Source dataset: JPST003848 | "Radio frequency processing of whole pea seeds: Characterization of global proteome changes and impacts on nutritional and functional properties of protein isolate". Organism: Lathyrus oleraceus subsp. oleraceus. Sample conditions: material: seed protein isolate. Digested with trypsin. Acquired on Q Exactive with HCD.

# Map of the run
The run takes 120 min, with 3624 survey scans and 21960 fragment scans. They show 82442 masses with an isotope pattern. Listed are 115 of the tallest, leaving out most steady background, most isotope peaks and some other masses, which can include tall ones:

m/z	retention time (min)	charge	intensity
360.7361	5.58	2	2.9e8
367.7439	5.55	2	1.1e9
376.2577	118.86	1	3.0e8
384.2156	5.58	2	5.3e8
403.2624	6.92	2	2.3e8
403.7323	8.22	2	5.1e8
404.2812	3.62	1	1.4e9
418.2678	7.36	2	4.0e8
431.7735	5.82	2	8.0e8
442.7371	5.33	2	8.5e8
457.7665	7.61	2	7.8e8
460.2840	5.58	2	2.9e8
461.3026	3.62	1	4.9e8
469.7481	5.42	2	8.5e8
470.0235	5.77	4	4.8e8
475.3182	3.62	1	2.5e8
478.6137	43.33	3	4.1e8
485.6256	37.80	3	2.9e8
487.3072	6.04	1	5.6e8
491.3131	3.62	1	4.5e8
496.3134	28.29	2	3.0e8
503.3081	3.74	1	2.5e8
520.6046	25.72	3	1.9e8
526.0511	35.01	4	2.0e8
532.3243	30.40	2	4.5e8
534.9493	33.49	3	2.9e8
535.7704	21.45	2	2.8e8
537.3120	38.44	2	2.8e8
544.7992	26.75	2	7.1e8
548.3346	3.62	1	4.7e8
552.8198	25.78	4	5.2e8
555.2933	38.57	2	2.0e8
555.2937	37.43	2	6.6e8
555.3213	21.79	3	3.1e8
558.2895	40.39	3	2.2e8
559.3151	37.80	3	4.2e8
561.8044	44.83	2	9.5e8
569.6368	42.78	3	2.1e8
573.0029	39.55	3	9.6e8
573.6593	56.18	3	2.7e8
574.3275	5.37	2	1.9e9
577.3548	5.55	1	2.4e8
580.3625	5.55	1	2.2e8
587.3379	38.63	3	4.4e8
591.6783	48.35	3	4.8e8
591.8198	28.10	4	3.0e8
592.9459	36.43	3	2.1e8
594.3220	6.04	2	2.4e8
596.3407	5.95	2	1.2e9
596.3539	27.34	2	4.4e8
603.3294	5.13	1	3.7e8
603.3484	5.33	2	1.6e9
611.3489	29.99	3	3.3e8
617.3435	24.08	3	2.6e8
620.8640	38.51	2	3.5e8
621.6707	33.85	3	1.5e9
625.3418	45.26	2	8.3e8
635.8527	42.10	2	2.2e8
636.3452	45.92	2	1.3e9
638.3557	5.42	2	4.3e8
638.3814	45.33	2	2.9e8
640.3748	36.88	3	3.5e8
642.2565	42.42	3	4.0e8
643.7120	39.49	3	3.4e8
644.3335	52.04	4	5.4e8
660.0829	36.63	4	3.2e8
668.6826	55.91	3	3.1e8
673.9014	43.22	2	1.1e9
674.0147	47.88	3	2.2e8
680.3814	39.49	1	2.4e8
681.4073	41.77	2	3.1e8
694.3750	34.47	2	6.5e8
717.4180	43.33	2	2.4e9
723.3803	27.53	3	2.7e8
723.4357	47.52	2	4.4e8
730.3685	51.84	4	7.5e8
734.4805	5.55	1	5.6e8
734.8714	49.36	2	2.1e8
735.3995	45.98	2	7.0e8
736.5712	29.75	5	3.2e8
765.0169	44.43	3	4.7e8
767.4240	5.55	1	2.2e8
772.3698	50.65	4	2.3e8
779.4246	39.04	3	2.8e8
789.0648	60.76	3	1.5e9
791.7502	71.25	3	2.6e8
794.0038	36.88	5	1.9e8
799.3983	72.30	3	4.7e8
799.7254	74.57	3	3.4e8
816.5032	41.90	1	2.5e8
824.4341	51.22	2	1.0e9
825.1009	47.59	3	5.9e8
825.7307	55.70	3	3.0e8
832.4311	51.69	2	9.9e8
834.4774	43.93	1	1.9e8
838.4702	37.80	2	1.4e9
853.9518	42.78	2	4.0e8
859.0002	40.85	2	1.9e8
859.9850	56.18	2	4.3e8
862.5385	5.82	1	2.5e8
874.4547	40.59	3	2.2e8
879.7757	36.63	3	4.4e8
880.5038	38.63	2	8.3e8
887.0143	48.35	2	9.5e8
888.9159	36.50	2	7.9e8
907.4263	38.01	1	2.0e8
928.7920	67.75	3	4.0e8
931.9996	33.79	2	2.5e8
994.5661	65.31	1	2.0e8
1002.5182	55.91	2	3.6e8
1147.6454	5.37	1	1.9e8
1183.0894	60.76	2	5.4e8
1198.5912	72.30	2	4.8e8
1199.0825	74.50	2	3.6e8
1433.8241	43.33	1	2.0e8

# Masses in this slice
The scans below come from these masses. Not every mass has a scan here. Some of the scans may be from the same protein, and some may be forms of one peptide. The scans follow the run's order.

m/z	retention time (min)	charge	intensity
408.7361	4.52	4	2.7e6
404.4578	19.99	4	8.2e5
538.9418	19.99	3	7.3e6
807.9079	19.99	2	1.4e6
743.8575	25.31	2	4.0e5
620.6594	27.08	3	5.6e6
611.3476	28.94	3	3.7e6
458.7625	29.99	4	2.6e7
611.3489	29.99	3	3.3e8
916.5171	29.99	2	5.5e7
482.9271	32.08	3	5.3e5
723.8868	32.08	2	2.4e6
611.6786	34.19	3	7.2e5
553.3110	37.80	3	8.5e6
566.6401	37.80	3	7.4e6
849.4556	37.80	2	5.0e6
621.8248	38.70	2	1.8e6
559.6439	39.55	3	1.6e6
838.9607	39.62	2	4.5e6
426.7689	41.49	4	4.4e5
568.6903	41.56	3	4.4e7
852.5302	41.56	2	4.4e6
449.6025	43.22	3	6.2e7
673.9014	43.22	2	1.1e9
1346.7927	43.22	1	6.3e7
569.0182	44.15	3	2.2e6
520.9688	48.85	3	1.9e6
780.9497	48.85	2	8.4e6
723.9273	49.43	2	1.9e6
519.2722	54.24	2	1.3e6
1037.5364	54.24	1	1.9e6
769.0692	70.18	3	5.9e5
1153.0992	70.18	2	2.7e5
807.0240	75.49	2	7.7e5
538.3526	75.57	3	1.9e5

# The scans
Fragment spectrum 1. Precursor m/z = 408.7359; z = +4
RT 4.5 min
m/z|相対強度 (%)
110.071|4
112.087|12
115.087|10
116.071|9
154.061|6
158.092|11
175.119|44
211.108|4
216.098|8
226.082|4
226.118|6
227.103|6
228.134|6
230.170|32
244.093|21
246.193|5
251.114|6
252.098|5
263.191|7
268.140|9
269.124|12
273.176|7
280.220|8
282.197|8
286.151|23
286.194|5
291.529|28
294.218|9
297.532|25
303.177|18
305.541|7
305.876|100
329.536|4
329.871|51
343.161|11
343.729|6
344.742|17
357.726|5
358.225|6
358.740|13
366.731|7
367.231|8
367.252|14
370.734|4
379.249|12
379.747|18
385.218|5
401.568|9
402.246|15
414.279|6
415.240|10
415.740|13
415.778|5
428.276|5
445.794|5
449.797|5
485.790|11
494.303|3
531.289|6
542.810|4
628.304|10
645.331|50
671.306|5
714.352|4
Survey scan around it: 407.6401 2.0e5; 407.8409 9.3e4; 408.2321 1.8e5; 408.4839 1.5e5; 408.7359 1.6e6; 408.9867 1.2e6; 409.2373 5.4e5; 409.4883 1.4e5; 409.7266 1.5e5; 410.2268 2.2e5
Fragment assignments:
y1 +R	175.119
y2 +Q	303.177
y3 +V	402.246
y4 +E	531.289
y5 +N	645.331
b1^2 +(tmt)-K(tmt)	294.218
b2^2 +E	358.740
b3^3 +R	291.529
b4^2 +N(deam)	494.303
b4^3	329.871
y1-NH3	158.092
y2-NH3	286.151
y3-NH3	385.218
y5-NH3	628.304
b3-NH3^2	428.276
b4-NH3^2	485.790
b5-NH3^2	542.810
int NEV	343.161
R-NH3 immonium	112.087
cleaved tag	230.170
Suggested sequence: (tmt)-K(tmt)ERN(deam)NEVQR, uncertain, 55%; else (tmt)-K(tmt)ER(cit)NNEVQR, uncertain, 40%
Protein: Convicilin (cvc, Q9M3X6)

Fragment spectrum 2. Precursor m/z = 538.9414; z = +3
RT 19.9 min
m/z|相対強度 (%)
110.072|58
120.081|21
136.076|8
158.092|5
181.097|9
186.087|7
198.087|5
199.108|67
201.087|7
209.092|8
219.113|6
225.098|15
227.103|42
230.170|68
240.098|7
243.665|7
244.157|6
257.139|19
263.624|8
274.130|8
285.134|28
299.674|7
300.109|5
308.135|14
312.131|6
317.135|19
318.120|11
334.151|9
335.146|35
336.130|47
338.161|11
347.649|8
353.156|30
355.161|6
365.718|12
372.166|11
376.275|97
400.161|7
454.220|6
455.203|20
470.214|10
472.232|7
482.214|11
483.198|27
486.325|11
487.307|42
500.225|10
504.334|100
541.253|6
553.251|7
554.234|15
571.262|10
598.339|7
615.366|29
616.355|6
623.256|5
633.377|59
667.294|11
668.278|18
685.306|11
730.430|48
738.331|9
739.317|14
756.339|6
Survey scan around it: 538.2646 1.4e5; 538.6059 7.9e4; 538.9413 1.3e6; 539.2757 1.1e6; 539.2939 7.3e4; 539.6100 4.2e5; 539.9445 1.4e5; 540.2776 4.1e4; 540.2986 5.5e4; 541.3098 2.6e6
Fragment assignments:
y1 +K(tmt)	376.275
y2 +Q	504.334
y3 +E	633.377
y4 +P	730.430
y4^2	365.718
b3 +QSH	353.156
b4 +F	500.225
b5 +A	571.262
b6 +N	685.306
b7 +A	756.339
y2-H2O	486.325
y2-NH3	487.307
y2-NH3^2	244.157
y3-H2O	615.366
y3-NH3	616.355
b2-H2O	198.087
b3-H2O	335.146
b3-NH3	336.130
b4-H2O	482.214
b4-NH3	483.198
b5-H2O	553.251
b5-NH3	554.234
b6-H2O	667.294
b6-NH3	668.278
b6-H2O^2	334.151
b7-H2O	738.331
b7-NH3	739.317
a4	472.232
int AN-CO	158.092
int AN	186.087
int EP-CO	199.108
int AE	201.087
int EP-H2O	209.092
int FA	219.113
int SH	225.098
int EP	227.103
int HF-CO	257.139
int HF	285.134
int PEQ	355.161
int SHF	372.166
int HFAN	470.214
H immonium	110.072
F immonium	120.081
cleaved tag	230.170
Suggested sequence: QSHFANAEPEQK(tmt), secure, 99%
Protein: Convicilin (cvc, Q9M3X6)

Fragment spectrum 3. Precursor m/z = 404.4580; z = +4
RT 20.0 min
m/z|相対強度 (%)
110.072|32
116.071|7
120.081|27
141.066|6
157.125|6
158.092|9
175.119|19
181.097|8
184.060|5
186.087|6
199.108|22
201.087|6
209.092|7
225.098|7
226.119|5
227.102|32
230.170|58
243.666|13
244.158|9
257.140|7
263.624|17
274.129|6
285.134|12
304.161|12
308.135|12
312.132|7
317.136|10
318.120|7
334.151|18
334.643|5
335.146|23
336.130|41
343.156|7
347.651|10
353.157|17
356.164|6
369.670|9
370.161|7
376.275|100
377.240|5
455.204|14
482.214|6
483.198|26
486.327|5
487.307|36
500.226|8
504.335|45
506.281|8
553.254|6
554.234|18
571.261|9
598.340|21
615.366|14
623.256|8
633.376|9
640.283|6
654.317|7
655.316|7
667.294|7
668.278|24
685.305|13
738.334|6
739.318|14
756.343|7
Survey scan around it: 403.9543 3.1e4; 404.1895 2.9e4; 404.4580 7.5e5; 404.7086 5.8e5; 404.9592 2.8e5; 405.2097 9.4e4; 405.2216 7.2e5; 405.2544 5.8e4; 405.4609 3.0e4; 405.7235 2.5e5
The same neutral mass as scan 2, in a different charge state and at about the same time. Recurring here: that scan's b3, b4, b5, b6, b7, y1, y2 and y3.
Fragment assignments:
y1 +K(tmt)	376.275
y2 +Q	504.335
y3 +E	633.376
b3 +QSH	353.157
b4 +F	500.226
b5 +A	571.261
b6 +N	685.305
b6^2	343.156
b7 +A	756.343
y2-NH3	487.307
y2-NH3^2	244.158
y3-H2O	615.366
b3-H2O	335.146
b3-NH3	336.130
b4-H2O	482.214
b4-NH3	483.198
b5-H2O	553.254
b5-NH3	554.234
b6-H2O	667.294
b6-NH3	668.278
b6-H2O^2	334.151
b6-NH3^2	334.643
b7-H2O	738.334
b7-NH3	739.318
b7-H2O^2	369.670
b7-NH3^2	370.161
int AN-CO	158.092
int AN	186.087
int EP-CO	199.108
int AE	201.087
int EP-H2O	209.092
int SH	225.098
int EP	227.102
int HF-CO	257.140
int HF	285.134
H immonium	110.072
F immonium	120.081
cleaved tag	230.170
Suggested sequence: QSHFANAEPEQK(tmt), secure, 99%
Protein: Convicilin (cvc, Q9M3X6)

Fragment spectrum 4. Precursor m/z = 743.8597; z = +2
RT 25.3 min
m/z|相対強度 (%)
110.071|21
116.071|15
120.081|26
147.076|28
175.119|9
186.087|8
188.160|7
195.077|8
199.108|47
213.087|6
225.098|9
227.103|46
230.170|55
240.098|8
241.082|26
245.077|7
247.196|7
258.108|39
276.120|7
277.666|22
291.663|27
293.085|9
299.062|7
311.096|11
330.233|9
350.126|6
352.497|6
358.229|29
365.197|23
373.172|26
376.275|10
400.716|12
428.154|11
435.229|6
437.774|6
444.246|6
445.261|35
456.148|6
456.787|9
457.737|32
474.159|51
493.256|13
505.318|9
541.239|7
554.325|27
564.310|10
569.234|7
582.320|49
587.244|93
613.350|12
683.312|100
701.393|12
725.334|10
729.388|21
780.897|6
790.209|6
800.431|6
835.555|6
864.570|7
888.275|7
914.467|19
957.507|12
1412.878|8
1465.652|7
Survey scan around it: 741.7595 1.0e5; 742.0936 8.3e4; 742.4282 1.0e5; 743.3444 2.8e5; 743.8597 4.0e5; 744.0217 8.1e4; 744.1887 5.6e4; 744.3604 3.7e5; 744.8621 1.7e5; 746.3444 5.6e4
Fragment assignments:
y1 +Q	147.076
y2 +E	276.120
y3 +P	373.172
b1 +(tmt)-Q	358.229
b2 +S	445.261
b3 +H	582.320
b4 +F	729.388
b5 +A	800.431
b5^2	400.716
b6 +N	914.467
b6^2	457.737
b7^2 +A	493.256
y2-H2O	258.108
b3-H2O	564.310
a1	330.233
a3	554.325
a4	701.393
H immonium	110.071
F immonium	120.081
cleaved tag	230.170
Suggested sequence: (tmt)-QSHFANAEPEQ, secure, 99%
Protein: Convicilin (cvc, Q9M3X6)

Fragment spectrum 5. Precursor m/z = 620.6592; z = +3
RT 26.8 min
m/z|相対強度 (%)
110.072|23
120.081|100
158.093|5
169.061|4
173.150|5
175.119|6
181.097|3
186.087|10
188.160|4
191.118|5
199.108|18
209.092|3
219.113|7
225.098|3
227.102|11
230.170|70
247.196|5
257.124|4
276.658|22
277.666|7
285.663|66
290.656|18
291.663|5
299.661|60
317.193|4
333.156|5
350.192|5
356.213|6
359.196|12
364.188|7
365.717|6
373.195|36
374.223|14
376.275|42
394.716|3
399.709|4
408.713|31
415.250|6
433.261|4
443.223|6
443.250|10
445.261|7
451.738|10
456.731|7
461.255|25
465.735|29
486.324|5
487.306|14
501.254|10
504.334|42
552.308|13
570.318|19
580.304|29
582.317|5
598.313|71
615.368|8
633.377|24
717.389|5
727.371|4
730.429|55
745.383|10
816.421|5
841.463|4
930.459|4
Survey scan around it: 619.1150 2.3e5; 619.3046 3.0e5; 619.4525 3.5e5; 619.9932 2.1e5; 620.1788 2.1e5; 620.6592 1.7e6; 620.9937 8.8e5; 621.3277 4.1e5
Fragment assignments: -
Suggested sequence: no reliable match

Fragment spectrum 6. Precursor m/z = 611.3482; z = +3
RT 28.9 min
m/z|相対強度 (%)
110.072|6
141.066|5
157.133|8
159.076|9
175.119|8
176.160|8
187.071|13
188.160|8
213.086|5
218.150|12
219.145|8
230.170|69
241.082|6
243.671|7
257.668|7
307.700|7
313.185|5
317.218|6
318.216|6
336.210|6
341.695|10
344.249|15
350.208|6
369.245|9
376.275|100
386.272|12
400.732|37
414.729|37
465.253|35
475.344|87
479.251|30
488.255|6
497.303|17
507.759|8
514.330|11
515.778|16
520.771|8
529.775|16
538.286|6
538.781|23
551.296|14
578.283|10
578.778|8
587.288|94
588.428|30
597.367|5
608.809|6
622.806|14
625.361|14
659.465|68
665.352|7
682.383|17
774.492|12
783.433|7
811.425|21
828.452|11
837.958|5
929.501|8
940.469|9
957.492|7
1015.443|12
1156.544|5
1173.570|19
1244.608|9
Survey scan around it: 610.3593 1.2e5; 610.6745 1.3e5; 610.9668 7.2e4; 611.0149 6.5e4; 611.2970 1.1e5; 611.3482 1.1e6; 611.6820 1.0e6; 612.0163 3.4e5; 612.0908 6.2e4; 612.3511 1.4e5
Fragment assignments:
y1 +K(tmt)	376.275
y2 +V	475.344
y3 +I	588.428
y4 +A	659.465
y5 +D	774.492
b1 +(tmt)-R	386.272
b2 +Q	514.330
b2^2	257.668
b4^2 +QG	350.208
b5 +E	828.452
b5^2	414.729
b6 +E	957.492
b6^2	479.251
b7^2 +T	529.775
b8 +D	1173.570
b8^2	587.288
b9 +A	1244.608
b9^2	622.806
b2-NH3	497.303
b3-NH3	625.361
b3-NH3^2	313.185
b4-NH3	682.383
b4-NH3^2	341.695
b5-NH3	811.425
b6-NH3	940.469
b7-H2O^2	520.771
b8-NH3	1156.544
b8-H2O^2	578.283
b8-NH3^2	578.778
a6	929.501
int GE-CO	159.076
int GE	187.071
cleaved tag	230.170
Suggested sequence: (tmt)-RQQGEETDAIVK(tmt), secure, 99%
Protein: Convicilin (cvc, Q9M3X6)

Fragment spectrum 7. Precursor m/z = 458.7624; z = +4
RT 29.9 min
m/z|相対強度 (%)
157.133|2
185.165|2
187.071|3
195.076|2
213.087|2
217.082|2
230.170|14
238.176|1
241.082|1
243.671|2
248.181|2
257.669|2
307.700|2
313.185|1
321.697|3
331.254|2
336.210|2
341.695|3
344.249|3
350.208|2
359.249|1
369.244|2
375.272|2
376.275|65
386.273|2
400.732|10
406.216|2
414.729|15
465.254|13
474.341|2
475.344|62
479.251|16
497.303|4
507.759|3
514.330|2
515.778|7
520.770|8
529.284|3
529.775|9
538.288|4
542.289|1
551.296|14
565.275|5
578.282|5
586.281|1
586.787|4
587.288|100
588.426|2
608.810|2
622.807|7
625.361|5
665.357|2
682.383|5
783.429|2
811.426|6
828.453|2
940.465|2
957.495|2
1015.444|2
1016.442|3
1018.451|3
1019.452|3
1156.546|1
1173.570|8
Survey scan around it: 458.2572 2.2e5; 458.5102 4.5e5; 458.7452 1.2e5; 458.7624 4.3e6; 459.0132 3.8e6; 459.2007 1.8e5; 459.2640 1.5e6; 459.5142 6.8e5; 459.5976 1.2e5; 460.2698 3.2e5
The same neutral mass as scan 6, at another charge. Recurring here: scan 6's b6^2, b7^2, b8, b8^2, b9^2, y1, y2 and y3.
Fragment assignments:
y1 +K(tmt)	376.275
y2 +V	475.344
y2^2	238.176
y3 +I	588.426
b1 +(tmt)-R	386.273
b2 +Q	514.330
b2^2	257.669
b3^2 +Q	321.697
b4^2 +G	350.208
b5 +E	828.453
b5^2	414.729
b6 +E	957.495
b6^2	479.251
b7^2 +T	529.775
b8 +D	1173.570
b8^2	587.288
b9^2 +A	622.807
y1-NH3	359.249
b2-NH3	497.303
b3-NH3	625.361
b3-NH3^2	313.185
b4-NH3	682.383
b4-NH3^2	341.695
b5-NH3	811.426
b5-NH3^2	406.216
b6-NH3	940.465
b7-H2O^2	520.770
b8-NH3	1156.546
b8-H2O^2	578.282
int GE	187.071
int TD	217.082
cleaved tag	230.170
Suggested sequence: (tmt)-RQQGEETDAIVK(tmt), secure, 99%
Protein: Convicilin (cvc, Q9M3X6)

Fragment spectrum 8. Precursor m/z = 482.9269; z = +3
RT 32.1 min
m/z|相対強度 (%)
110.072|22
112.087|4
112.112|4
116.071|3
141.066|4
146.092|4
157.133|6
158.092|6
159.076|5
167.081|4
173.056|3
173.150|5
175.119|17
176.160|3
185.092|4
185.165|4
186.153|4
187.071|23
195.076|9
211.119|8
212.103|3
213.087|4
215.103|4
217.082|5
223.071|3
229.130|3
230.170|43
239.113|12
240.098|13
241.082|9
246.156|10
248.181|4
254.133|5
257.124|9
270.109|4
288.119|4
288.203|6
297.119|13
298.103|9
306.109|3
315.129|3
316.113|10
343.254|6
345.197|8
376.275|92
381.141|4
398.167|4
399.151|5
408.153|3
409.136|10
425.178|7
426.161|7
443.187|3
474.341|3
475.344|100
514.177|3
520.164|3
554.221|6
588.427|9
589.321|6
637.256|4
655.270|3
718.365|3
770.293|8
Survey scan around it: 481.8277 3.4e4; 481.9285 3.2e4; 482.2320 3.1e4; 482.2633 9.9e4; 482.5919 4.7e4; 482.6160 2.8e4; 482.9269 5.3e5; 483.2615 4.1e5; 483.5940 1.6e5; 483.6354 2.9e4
Against scan 7, this peptide measures about 385.26 Da lighter. Shared peaks include scan 7's y1, y2 and y3. Moved by the same mass: that scan's b5 to 443.187 (b4 here).
Fragment assignments:
y1 +K(tmt)	376.275
y2 +V	475.344
y3 +I	588.427
b2 +QQ	257.124
b4 +GE	443.187
b2-H2O	239.113
b2-NH3	240.098
b3-NH3	297.119
b4-H2O	425.178
b4-NH3	426.161
b5-H2O	554.221
b6-H2O	655.270
b7-H2O	770.293
a2	229.130
int GE-CO	159.076
int GE	187.071
int TD	217.082
int TDA-H2O	270.109
int TDA	288.119
int GEE-H2O	298.103
int QGE	315.129
int GEE	316.113
cleaved tag	230.170
Suggested sequence: QQGEETDAIVK(tmt), secure, 99%
Protein: Convicilin (cvc, Q9M3X6)

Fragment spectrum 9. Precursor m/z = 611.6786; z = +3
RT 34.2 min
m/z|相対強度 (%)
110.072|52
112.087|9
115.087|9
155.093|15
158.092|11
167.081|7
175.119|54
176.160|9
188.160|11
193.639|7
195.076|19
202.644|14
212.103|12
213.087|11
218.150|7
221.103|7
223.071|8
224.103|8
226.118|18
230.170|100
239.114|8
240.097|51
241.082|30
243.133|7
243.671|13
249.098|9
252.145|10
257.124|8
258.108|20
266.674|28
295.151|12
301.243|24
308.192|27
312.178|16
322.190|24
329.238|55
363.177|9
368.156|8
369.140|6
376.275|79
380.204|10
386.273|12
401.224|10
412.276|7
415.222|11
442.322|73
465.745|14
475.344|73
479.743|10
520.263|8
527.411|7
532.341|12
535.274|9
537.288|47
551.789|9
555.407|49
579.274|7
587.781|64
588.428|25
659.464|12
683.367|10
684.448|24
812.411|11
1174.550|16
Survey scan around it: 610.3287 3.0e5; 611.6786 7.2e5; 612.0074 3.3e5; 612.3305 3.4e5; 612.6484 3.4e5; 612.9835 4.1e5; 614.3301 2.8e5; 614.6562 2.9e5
Compared with scan 6, this peptide measures about 0.99 Da heavier. The peaks in common include scan 6's b1, y1, y2, y3 and y4. Shifted by that mass, divided by the ion's charge: that scan's b5^2 to 415.222, b6^2 to 479.743, b8 to 1174.550, b8^2 to 587.781.
Fragment assignments:
y1 +K(tmt)	376.275
y2 +V	475.344
y3 +I	588.428
y4 +A	659.464
b1 +(tmt)-R	386.273
b1^2	193.639
b3^2 +Q(deam)Q	322.190
b5^2 +GE	415.222
b6^2 +E	479.743
b8 +TD	1174.550
b8^2	587.781
b4-NH3	683.367
b5-NH3	812.411
R-NH3 immonium	112.087
cleaved tag	230.170
Suggested sequence: (tmt)-RQ(deam)QGEETDAIVK(tmt), uncertain, 60%; else (tmt)-RQQ(deam)GEETDAIVK(tmt), uncertain, 40%
Protein: Convicilin (cvc, Q9M3X6)

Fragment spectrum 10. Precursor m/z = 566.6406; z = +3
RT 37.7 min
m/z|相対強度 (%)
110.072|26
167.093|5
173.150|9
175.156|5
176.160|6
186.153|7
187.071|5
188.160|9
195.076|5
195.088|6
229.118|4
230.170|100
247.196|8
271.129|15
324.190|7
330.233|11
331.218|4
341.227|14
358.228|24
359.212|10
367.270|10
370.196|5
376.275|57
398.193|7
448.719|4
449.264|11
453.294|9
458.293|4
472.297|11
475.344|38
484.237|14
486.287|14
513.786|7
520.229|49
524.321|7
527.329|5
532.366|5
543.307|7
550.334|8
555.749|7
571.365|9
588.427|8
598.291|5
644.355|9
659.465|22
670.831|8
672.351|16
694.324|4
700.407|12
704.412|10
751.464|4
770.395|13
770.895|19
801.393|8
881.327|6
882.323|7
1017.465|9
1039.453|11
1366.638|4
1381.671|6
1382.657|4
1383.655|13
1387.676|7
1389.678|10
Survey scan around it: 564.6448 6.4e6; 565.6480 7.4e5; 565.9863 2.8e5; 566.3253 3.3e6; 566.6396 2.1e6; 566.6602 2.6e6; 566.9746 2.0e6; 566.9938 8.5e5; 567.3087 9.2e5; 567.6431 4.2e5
Fragment assignments: -
Suggested sequence: none found

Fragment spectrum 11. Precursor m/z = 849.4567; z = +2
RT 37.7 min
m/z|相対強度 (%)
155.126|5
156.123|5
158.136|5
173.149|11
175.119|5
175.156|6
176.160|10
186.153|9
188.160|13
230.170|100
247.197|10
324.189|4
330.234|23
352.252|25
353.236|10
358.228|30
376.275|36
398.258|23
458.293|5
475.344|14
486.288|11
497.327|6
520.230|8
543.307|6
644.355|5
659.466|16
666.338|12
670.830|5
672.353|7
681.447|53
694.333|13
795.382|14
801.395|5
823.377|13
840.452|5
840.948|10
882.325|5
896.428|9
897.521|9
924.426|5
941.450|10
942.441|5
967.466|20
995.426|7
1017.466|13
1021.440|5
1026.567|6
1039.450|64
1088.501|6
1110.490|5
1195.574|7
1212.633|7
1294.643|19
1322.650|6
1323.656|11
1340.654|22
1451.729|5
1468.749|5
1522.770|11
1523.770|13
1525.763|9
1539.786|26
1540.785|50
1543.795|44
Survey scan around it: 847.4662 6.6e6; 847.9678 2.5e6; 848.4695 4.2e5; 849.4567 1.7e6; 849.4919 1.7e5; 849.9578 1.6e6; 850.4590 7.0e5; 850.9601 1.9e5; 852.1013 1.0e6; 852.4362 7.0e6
Against scan 7, the neutral mass is about 134.12 Da lighter. Recurring here: scan 7's y1 and y2. Moved by the same mass: scan 7's b6 to 823.377 (b5 here), b8 to 1039.450 (b7 here).
Fragment assignments:
y1 +K(tmt)	376.275
y2 +V	475.344
y4 +AI	659.466
y7 +E(na)TD	1026.567
y9 +GE	1212.633
b1 +(tmt)-Q	358.228
b2 +Q	486.288
b3 +G	543.307
b4 +E	672.353
b5 +E(na)	823.377
b6 +T	924.426
b7 +D	1039.450
b8 +A	1110.490
b10 +IV	1322.650
y10-NH3	1323.656
b7-H2O	1021.440
a1	330.234
a2	458.293
a4	644.355
a5	795.382
a6	896.428
a10	1294.643
precursor-H2O^2	840.452
precursor-NH3^2	840.948
cleaved tag	230.170
Suggested sequence: (tmt)-QQGEETDAIVK(tmt) plus a sodium ion in place of a proton (+21.982 Da), site not determined, probable, 90%
Protein: Convicilin (cvc, Q9M3X6)

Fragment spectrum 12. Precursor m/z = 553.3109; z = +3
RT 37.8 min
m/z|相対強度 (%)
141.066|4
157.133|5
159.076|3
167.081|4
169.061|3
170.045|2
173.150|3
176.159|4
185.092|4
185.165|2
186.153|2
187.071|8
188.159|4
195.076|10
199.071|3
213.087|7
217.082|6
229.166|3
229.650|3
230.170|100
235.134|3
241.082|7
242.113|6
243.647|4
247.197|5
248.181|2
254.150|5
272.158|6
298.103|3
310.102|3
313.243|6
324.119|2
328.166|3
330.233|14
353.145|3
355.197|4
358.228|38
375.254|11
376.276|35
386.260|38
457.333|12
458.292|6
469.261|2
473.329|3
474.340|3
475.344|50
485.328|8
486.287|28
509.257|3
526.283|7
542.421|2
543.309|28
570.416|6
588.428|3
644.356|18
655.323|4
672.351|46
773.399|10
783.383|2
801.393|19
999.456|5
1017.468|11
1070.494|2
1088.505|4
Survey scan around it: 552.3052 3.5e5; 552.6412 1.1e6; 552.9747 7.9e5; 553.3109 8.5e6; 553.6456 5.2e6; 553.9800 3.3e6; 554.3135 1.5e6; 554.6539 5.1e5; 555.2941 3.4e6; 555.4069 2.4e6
Fragment assignments: -
Suggested sequence: unknown

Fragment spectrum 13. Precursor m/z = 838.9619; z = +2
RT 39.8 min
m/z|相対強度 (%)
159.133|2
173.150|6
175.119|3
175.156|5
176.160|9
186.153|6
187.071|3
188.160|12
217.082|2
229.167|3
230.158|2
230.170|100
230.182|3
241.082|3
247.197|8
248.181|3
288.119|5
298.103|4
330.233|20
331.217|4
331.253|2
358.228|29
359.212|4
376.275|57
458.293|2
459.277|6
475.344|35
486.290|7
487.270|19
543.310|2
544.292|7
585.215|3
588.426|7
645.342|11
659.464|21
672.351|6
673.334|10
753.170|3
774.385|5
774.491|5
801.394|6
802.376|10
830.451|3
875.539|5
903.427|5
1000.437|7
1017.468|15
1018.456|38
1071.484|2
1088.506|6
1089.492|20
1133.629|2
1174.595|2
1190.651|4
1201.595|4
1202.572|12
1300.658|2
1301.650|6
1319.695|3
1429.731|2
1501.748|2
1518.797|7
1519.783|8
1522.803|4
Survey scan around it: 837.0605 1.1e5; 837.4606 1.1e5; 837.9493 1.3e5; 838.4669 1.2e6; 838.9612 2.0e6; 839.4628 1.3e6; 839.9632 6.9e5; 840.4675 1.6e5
Relative to scan 8, the neutral mass is about 230.15 Da heavier. The peaks in common include scan 8's y1, y2 and y3. Moved by the same mass: that scan's b2 to 487.270, b4 to 673.334.
Fragment assignments:
y1 +K(tmt)	376.275
y2 +V	475.344
y3 +I	588.426
y4 +A	659.464
y5 +D	774.491
y6 +T	875.539
y8 +EE	1133.629
y9 +G	1190.651
y10 +Q(deam)	1319.695
b1 +(tmt)-Q	358.228
b2 +Q(deam)	487.270
b3 +G	544.292
b4 +E	673.334
b5 +E	802.376
b6 +T	903.427
b7 +D	1018.456
b8 +A	1089.492
b9 +I	1202.572
b10 +V	1301.650
b7-H2O	1000.437
b8-H2O	1071.484
a1	330.233
a2	459.277
a4	645.342
a5	774.385
precursor-NH3^2	830.451
int Q(deam)G	187.071
int TD	217.082
int TDA	288.119
cleaved tag	230.170
Suggested sequence: (tmt)-QQ(deam)GEETDAIVK(tmt), probable, 95%
Protein: Convicilin (cvc, Q9M3X6)

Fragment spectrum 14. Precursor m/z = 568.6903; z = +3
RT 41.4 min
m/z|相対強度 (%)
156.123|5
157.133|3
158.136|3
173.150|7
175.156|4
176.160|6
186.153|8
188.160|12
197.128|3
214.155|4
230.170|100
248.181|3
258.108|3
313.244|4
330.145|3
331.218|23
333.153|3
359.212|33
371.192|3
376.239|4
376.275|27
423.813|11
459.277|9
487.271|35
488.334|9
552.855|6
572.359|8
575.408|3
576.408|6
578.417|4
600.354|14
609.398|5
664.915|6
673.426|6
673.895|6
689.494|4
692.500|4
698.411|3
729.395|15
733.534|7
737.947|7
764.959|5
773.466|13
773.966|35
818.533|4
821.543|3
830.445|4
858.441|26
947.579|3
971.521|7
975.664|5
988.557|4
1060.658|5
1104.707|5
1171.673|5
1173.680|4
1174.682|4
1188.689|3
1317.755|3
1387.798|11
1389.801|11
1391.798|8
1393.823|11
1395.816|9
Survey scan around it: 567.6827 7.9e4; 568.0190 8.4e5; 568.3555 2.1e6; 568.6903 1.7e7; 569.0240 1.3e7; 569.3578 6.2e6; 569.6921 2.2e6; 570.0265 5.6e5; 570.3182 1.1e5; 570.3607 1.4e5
Fragment assignments:
y1 +K(tmt)	376.275
y2 +K(tmt)	733.534
y3^2 +L	423.813
y4 +E	975.664
y4^2	488.334
y5 +E	1104.707
y5^2	552.855
y6^2 +I	609.398
y7^2 +Q	673.426
b1 +(tmt)-E	359.212
b2 +Q	487.271
b3 +I	600.354
b4 +E	729.395
b5 +E	858.441
b6 +L	971.521
y7-NH3^2	664.915
a1	331.218
a2	459.277
a3	572.359
a5	830.445
int QIE	371.192
cleaved tag	230.170
Suggested sequence: (tmt)-EQIEELK(tmt)K(tmt), secure, 99%
Protein: Convicilin (cvc, Q9M3X6)

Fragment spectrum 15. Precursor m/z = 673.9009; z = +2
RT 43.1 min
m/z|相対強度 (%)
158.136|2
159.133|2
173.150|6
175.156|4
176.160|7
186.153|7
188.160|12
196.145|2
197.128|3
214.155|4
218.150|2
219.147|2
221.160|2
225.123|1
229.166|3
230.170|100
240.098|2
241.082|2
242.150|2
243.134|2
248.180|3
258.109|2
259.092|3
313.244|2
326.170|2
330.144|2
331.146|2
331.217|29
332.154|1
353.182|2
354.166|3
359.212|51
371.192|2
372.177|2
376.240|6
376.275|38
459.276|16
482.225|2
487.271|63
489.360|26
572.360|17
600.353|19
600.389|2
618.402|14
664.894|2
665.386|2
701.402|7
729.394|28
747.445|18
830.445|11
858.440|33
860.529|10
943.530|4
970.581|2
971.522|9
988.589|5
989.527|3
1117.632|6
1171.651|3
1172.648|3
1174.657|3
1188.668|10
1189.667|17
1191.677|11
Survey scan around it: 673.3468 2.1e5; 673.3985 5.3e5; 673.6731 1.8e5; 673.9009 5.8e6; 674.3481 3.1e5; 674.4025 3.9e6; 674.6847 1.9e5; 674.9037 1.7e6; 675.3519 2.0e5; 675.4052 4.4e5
Relative to scan 14, this peptide measures about 357.26 Da lighter. The peaks in common include that scan's b1, b2, b3, b4, b5, b6 and y1. Shifted by that mass: that scan's y4 to 618.402 (y3 here), y5 to 747.445 (y4 here).
Fragment assignments:
y1 +K(tmt)	376.275
y2 +L	489.360
y3 +E	618.402
y4 +E	747.445
y5 +I	860.529
y6 +Q	988.589
b1 +(tmt)-E	359.212
b2 +Q	487.271
b3 +I	600.353
b4 +E	729.394
b5 +E	858.440
b6 +L	971.522
y3-H2O	600.389
y6-H2O	970.581
a1	331.217
a2	459.276
a3	572.360
a4	701.402
a5	830.445
a6	943.530
precursor-H2O^2	664.894
precursor-NH3^2	665.386
int QI-CO	214.155
int IE-H2O	225.123
int EE-H2O	241.082
int QI	242.150
int IE	243.134
int EE	259.092
int QIE-H2O	353.182
int IEE-H2O	354.166
int QIE	371.192
int IEE	372.177
cleaved tag	230.170
Suggested sequence: (tmt)-EQIEELK(tmt), secure, 99%
Protein: Convicilin (cvc, Q9M3X6)

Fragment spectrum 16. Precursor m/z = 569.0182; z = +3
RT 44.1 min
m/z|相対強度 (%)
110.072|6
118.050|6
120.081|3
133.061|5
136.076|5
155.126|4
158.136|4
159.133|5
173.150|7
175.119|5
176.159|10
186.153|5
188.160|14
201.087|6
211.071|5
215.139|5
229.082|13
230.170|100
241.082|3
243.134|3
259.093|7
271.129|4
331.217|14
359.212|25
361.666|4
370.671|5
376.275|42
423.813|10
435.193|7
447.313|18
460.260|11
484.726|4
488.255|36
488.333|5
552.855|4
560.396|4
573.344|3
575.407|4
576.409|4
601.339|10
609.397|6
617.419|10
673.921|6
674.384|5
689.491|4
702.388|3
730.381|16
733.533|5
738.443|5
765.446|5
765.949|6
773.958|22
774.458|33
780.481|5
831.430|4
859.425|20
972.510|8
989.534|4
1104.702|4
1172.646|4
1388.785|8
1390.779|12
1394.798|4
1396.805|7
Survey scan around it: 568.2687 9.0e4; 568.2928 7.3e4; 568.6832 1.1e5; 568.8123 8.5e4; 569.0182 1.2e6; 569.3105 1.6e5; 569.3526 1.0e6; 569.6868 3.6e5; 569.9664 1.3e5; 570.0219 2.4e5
Compared with scan 14, this peptide measures about 0.98 Da heavier. The peaks in common include scan 14's b1, y1, y2, y3^2, y4^2, y5, y5^2 and y6^2. Shifted by that mass: that scan's b2 to 488.255, b3 to 601.339, b4 to 730.381, b5 to 859.425, b6 to 972.510.
Fragment assignments:
y1 +K(tmt)	376.275
y2 +K(tmt)	733.533
y3^2 +L	423.813
y4^2 +E	488.333
y5 +E	1104.702
y5^2	552.855
y6^2 +I	609.397
y7^2 +Q(deam)	673.921
b1 +(tmt)-E	359.212
b2 +Q(deam)	488.255
b3 +I	601.339
b4 +E	730.381
b5 +E	859.425
b6 +L	972.510
a1	331.217
a2	460.260
a3	573.344
a4	702.388
a5	831.430
cleaved tag	230.170
Suggested sequence: (tmt)-EQ(deam)IEELK(tmt)K(tmt), secure, 99%
Protein: Convicilin (cvc, Q9M3X6)

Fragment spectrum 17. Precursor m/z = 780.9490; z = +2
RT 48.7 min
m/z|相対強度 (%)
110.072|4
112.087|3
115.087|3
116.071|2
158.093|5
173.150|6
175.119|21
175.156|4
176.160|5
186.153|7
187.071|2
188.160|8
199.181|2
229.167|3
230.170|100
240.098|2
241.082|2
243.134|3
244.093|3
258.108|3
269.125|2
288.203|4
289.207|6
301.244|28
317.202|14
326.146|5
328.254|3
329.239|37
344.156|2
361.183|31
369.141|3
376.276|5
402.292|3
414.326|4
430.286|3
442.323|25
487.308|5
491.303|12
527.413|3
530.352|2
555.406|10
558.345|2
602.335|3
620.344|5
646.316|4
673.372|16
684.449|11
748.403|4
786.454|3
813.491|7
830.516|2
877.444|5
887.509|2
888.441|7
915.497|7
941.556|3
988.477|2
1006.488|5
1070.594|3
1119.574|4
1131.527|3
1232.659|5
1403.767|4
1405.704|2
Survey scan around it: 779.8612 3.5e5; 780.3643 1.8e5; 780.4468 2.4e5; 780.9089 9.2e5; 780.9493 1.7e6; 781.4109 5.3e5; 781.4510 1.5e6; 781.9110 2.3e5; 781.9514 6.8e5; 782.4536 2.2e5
Fragment assignments:
y2 +K(tmt)D	491.303
y3 +E	620.344
y4 +Q	748.403
y5 +E	877.444
y6 +E	1006.488
y7 +L	1119.574
y8 +L	1232.659
b1 +(tmt)-V	329.239
b2 +L	442.323
b3 +L	555.406
b4 +E	684.449
b5 +E	813.491
b6 +Q	941.556
b7 +E	1070.594
y3-H2O	602.335
y6-H2O	988.477
a1	301.244
a2	414.326
a3	527.413
cleaved tag	230.170
Suggested sequence: (tmt)-VLLEEQEK(tmt)D, secure, 99%
Protein: Convicilin (cvc, Q9M3X6)

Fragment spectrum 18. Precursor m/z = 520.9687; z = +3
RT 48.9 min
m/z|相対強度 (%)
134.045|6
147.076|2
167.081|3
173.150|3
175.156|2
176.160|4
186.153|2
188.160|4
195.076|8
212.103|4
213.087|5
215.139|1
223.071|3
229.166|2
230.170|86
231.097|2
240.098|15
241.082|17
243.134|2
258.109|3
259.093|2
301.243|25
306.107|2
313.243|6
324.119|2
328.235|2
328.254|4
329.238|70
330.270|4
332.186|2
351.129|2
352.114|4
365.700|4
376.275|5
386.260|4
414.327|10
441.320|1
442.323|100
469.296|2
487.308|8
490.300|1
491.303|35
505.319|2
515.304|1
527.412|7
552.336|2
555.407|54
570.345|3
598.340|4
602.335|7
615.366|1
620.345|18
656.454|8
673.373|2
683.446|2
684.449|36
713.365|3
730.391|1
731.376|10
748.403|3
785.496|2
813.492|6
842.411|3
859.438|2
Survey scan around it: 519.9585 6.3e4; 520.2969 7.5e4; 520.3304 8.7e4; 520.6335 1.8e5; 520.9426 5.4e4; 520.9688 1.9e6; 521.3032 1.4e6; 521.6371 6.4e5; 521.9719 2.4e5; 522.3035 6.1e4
The same neutral mass as scan 17, in a different charge state and at about the same time. Shared peaks include scan 17's b1, b2, b3, b4, b5, y2, y3 and y4.
Fragment assignments:
y1 +D	134.045
y2 +K(tmt)	491.303
y3 +E	620.345
y4 +Q	748.403
b1 +(tmt)-V	329.238
b2 +L	442.323
b3 +L	555.407
b4 +E	684.449
b5 +E	813.492
y3-H2O	602.335
y4-H2O	730.391
y4-NH3	731.376
y4-H2O^2	365.700
y5-H2O	859.438
a1	301.243
a2	414.327
a3	527.412
a4	656.454
a5	785.496
int LE-CO	215.139
int EE-CO	231.097
int EQ-H2O	240.098
int EE-H2O	241.082
int LE	243.134
int EQ	258.109
int EE	259.093
int EK(tmt)-H2O	469.296
int EK(tmt)	487.308
int QEK(tmt)	615.366
cleaved tag	230.170
Suggested sequence: (tmt)-VLLEEQEK(tmt)D, secure, 99%
Protein: Convicilin (cvc, Q9M3X6)

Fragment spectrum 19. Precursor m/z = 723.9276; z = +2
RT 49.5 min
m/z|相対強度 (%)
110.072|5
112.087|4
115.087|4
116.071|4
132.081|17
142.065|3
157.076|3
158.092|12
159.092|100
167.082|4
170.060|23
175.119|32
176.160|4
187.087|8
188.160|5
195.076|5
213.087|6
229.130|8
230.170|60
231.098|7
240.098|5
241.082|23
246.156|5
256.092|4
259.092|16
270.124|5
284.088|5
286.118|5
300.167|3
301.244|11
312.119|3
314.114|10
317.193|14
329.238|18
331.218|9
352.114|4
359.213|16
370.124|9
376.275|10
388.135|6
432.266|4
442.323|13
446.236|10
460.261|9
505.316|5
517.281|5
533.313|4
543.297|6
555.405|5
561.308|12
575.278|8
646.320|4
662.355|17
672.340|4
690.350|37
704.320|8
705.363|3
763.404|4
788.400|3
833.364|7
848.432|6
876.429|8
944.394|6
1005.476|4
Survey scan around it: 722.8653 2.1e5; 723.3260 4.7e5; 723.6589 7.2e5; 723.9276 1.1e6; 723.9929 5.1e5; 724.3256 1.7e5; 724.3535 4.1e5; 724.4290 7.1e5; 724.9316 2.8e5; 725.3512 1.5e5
Against scan 17, this peptide measures about 114.04 Da lighter. The peaks in common include that scan's b1, b2 and b3. Shifted by that mass: scan 17's y5 to 763.404 (y4 here).
Fragment assignments:
y1 +K(tmt)	376.275
y2 +E	505.316
y4 +EQ(deam)	763.404
b1 +(tmt)-V	329.238
b2 +L	442.323
b3 +L	555.405
a1	301.244
cleaved tag	230.170
Suggested sequence: (tmt)-VLLEEQ(deam)EK(tmt), favoured, 75%
Protein: Convicilin (cvc, Q9M3X6) (or a close relative), if the peptide is right

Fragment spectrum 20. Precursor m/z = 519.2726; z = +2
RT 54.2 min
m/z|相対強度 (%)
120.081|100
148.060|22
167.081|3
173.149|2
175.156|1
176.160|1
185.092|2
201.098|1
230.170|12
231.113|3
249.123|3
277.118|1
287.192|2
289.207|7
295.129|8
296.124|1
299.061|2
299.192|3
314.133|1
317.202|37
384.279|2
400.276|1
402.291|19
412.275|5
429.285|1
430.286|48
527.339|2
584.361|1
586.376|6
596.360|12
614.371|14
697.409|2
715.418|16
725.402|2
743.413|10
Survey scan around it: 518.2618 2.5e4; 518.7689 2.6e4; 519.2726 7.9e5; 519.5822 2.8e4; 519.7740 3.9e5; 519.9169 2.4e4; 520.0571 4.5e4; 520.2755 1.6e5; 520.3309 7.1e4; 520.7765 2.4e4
Fragment assignments:
y1 +E	148.060
y2 +F	295.129
b1 +(tmt)-S	317.202
b2 +L	430.286
b3 +P	527.339
b4 +S	614.371
b5 +E	743.413
y2-H2O	277.118
b2-H2O	412.275
b4-H2O	596.360
b5-H2O	725.402
a1	289.207
a2	402.291
a4	586.376
a5	715.418
int PS-H2O	167.081
int PS	185.092
int PSE-H2O	296.124
int PSE	314.133
F immonium	120.081
cleaved tag	230.170
Suggested sequence: (tmt)-SLPSEFE, secure, 99%
Protein: Convicilin (cvc, Q9M3X6)

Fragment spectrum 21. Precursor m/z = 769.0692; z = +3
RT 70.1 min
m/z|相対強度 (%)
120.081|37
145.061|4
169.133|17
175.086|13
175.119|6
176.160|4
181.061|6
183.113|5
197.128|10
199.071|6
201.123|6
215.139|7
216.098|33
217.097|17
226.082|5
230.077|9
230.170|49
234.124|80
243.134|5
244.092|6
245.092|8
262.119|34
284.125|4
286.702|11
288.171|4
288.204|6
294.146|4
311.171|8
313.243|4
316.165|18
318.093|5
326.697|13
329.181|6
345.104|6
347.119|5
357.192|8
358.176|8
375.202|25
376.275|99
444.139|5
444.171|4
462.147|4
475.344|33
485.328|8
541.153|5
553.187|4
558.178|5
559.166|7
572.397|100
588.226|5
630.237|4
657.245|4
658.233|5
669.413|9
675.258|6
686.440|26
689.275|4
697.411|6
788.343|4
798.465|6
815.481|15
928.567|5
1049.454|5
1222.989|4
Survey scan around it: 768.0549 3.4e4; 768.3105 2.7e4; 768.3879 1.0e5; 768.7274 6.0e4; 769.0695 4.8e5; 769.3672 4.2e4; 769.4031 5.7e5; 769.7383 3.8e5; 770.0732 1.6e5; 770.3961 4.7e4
Fragment assignments:
y1 +K(tmt)	376.275
y2 +V	475.344
y3 +P	572.397
y3^2	286.702
y4 +N	686.440
y5 +E	815.481
y6 +I	928.567
b2 +NF	262.119
b3 +L	375.202
b10	1049.454
y4-NH3	669.413
b2-NH3	245.092
b3-H2O	357.192
b3-NH3	358.176
a2	234.124
int SG	145.061
int PV-CO	169.133
int LS-H2O	183.113
int PV	197.128
int LS	201.123
int IE-CO	215.139
int SQ	216.098
int EN-H2O	226.082
int DN	230.077
int IE	243.134
int EN	244.092
int NPV	311.171
int SDD	318.093
int ISQ	329.181
int DDN	345.104
int SGSD	347.119
int DDNV	444.171
F immonium	120.081
cleaved tag	230.170
Suggested sequence: NFLSGSDDNVISQIENPVK(tmt), secure, 99%
Protein: Convicilin (cvc, Q9M3X6)

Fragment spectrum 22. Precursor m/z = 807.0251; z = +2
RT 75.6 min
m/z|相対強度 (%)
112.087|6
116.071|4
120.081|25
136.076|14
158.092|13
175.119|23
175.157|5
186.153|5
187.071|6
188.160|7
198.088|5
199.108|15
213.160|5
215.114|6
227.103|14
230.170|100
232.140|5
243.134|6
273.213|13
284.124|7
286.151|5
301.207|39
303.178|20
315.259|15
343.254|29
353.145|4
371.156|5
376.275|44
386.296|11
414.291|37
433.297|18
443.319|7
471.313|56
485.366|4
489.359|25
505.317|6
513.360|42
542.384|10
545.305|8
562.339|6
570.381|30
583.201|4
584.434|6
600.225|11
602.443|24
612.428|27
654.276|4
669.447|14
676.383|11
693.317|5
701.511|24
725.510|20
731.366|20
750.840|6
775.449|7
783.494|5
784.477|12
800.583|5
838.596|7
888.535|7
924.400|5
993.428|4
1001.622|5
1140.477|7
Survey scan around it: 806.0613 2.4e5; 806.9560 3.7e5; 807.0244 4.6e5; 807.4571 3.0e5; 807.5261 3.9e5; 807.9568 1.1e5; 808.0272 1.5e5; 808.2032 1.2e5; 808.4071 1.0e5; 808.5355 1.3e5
Fragment assignments:
y1 +K(tmt)	376.275
y2 +G	433.297
y3 +E	562.339
y4 +N	676.383
y5 +V	775.449
y6 +L	888.535
y7 +L	1001.622
b1 +(tmt)-A	301.207
b2 +I	414.291
b3 +V	513.360
b4 +V	612.428
b5 +L	725.510
b6 +L	838.596
a1	273.213
a2	386.296
a3	485.366
a4	584.434
cleaved tag	230.170
Suggested sequence: (tmt)-AIVVLLVNEGK(tmt), secure, 99%
Protein: Convicilin (cvc, Q9M3X6)

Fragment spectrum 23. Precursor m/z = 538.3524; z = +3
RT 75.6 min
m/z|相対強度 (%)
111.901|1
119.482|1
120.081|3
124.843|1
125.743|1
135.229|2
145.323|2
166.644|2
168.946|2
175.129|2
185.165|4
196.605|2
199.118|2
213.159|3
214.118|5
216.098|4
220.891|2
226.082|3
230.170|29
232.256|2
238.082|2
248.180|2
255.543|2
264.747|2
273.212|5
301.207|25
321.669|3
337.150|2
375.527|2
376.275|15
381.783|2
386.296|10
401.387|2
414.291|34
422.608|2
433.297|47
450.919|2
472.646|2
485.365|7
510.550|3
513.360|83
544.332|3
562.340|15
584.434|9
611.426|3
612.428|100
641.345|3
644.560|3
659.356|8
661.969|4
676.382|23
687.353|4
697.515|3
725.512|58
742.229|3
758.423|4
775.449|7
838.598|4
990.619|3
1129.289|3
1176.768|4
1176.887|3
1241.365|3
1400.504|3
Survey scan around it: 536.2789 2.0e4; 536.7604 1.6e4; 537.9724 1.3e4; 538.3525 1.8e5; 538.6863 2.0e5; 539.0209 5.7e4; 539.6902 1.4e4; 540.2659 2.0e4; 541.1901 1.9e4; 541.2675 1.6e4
Same neutral mass as scan 22, in a different charge state and at about the same time. Shared peaks include scan 22's b4, b5, b6, y1, y2, y3, y4 and y5.
Fragment assignments:
y1 +K(tmt)	376.275
y2 +G	433.297
y3 +E	562.340
y4 +N	676.382
y5 +V	775.449
b1 +(tmt)-A	301.207
b2 +I	414.291
b3 +V	513.360
b4 +V	612.428
b5 +L	725.512
b6 +L	838.598
y3-H2O	544.332
y4-NH3	659.356
y5-NH3	758.423
a1	273.212
a2	386.296
a3	485.365
a4	584.434
a5	697.515
int IV-CO	185.165
int IV	213.159
int VN	214.118
cleaved tag	230.170
Suggested sequence: (tmt)-AIVVLLVNEGK(tmt), secure, 99%
Protein: Convicilin (cvc, Q9M3X6)

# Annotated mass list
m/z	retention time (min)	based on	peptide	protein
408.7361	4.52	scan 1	(tmt)-K(tmt)ERN(deam)NEVQR (site uncertain)	cvc
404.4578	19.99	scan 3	QSHFANAEPEQK(tmt)	cvc
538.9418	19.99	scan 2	QSHFANAEPEQK(tmt)	cvc
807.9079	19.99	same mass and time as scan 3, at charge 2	QSHFANAEPEQK(tmt)	cvc
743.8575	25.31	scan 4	(tmt)-QSHFANAEPEQ	cvc
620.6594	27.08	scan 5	unlabelled	-
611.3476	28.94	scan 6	(tmt)-RQQGEETDAIVK(tmt)	cvc
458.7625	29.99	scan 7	(tmt)-RQQGEETDAIVK(tmt)	cvc
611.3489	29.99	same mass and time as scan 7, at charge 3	(tmt)-RQQGEETDAIVK(tmt)	cvc
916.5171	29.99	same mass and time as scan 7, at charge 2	(tmt)-RQQGEETDAIVK(tmt)	cvc
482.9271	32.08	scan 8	QQGEETDAIVK(tmt)	cvc
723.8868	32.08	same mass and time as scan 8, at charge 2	QQGEETDAIVK(tmt)	cvc
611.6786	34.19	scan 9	(tmt)-RQ(deam)QGEETDAIVK(tmt) (site uncertain)	cvc
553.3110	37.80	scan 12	unlabelled	-
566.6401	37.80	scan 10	unlabelled	-
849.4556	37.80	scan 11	(tmt)-QQGEETDAIVK(tmt) and a sodium ion in place of a proton (+21.982 Da), position not fixed by the fragments	cvc
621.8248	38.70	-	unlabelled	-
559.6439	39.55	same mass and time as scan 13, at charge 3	(tmt)-QQ(deam)GEETDAIVK(tmt)	cvc
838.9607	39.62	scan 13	(tmt)-QQ(deam)GEETDAIVK(tmt)	cvc
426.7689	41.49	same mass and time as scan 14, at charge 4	(tmt)-EQIEELK(tmt)K(tmt)	cvc
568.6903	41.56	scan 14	(tmt)-EQIEELK(tmt)K(tmt)	cvc
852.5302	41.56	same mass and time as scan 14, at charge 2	(tmt)-EQIEELK(tmt)K(tmt)	cvc
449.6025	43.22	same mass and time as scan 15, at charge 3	(tmt)-EQIEELK(tmt)	cvc
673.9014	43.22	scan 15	(tmt)-EQIEELK(tmt)	cvc
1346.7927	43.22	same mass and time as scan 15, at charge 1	(tmt)-EQIEELK(tmt)	cvc
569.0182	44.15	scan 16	(tmt)-EQ(deam)IEELK(tmt)K(tmt)	cvc
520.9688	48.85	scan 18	(tmt)-VLLEEQEK(tmt)D	cvc
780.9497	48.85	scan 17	(tmt)-VLLEEQEK(tmt)D	cvc
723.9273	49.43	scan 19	(tmt)-VLLEEQ(deam)EK(tmt) (uncertain)	cvc (or a close relative), if the peptide is right
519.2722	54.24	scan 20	(tmt)-SLPSEFE	cvc
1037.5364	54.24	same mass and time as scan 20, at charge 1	(tmt)-SLPSEFE	cvc
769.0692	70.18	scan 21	NFLSGSDDNVISQIENPVK(tmt)	cvc
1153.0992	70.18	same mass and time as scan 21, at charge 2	NFLSGSDDNVISQIENPVK(tmt)	cvc
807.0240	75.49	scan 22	(tmt)-AIVVLLVNEGK(tmt)	cvc
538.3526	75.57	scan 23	(tmt)-AIVVLLVNEGK(tmt)	cvc

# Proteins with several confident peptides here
- Scans 1, 2, 3, 4, 6, 7, 8, 9, 11, 13, 14, 15, 16, 17, 18, 20, 21, 22 and 23: 11 peptides of Convicilin (cvc, Q9M3X6). These scans cover residues 361-369, 373-384, 388-395, 404-410, 466-476, 495-503, 545-563 and 583-594 of its 613 residues. Scan 19 may belong here too.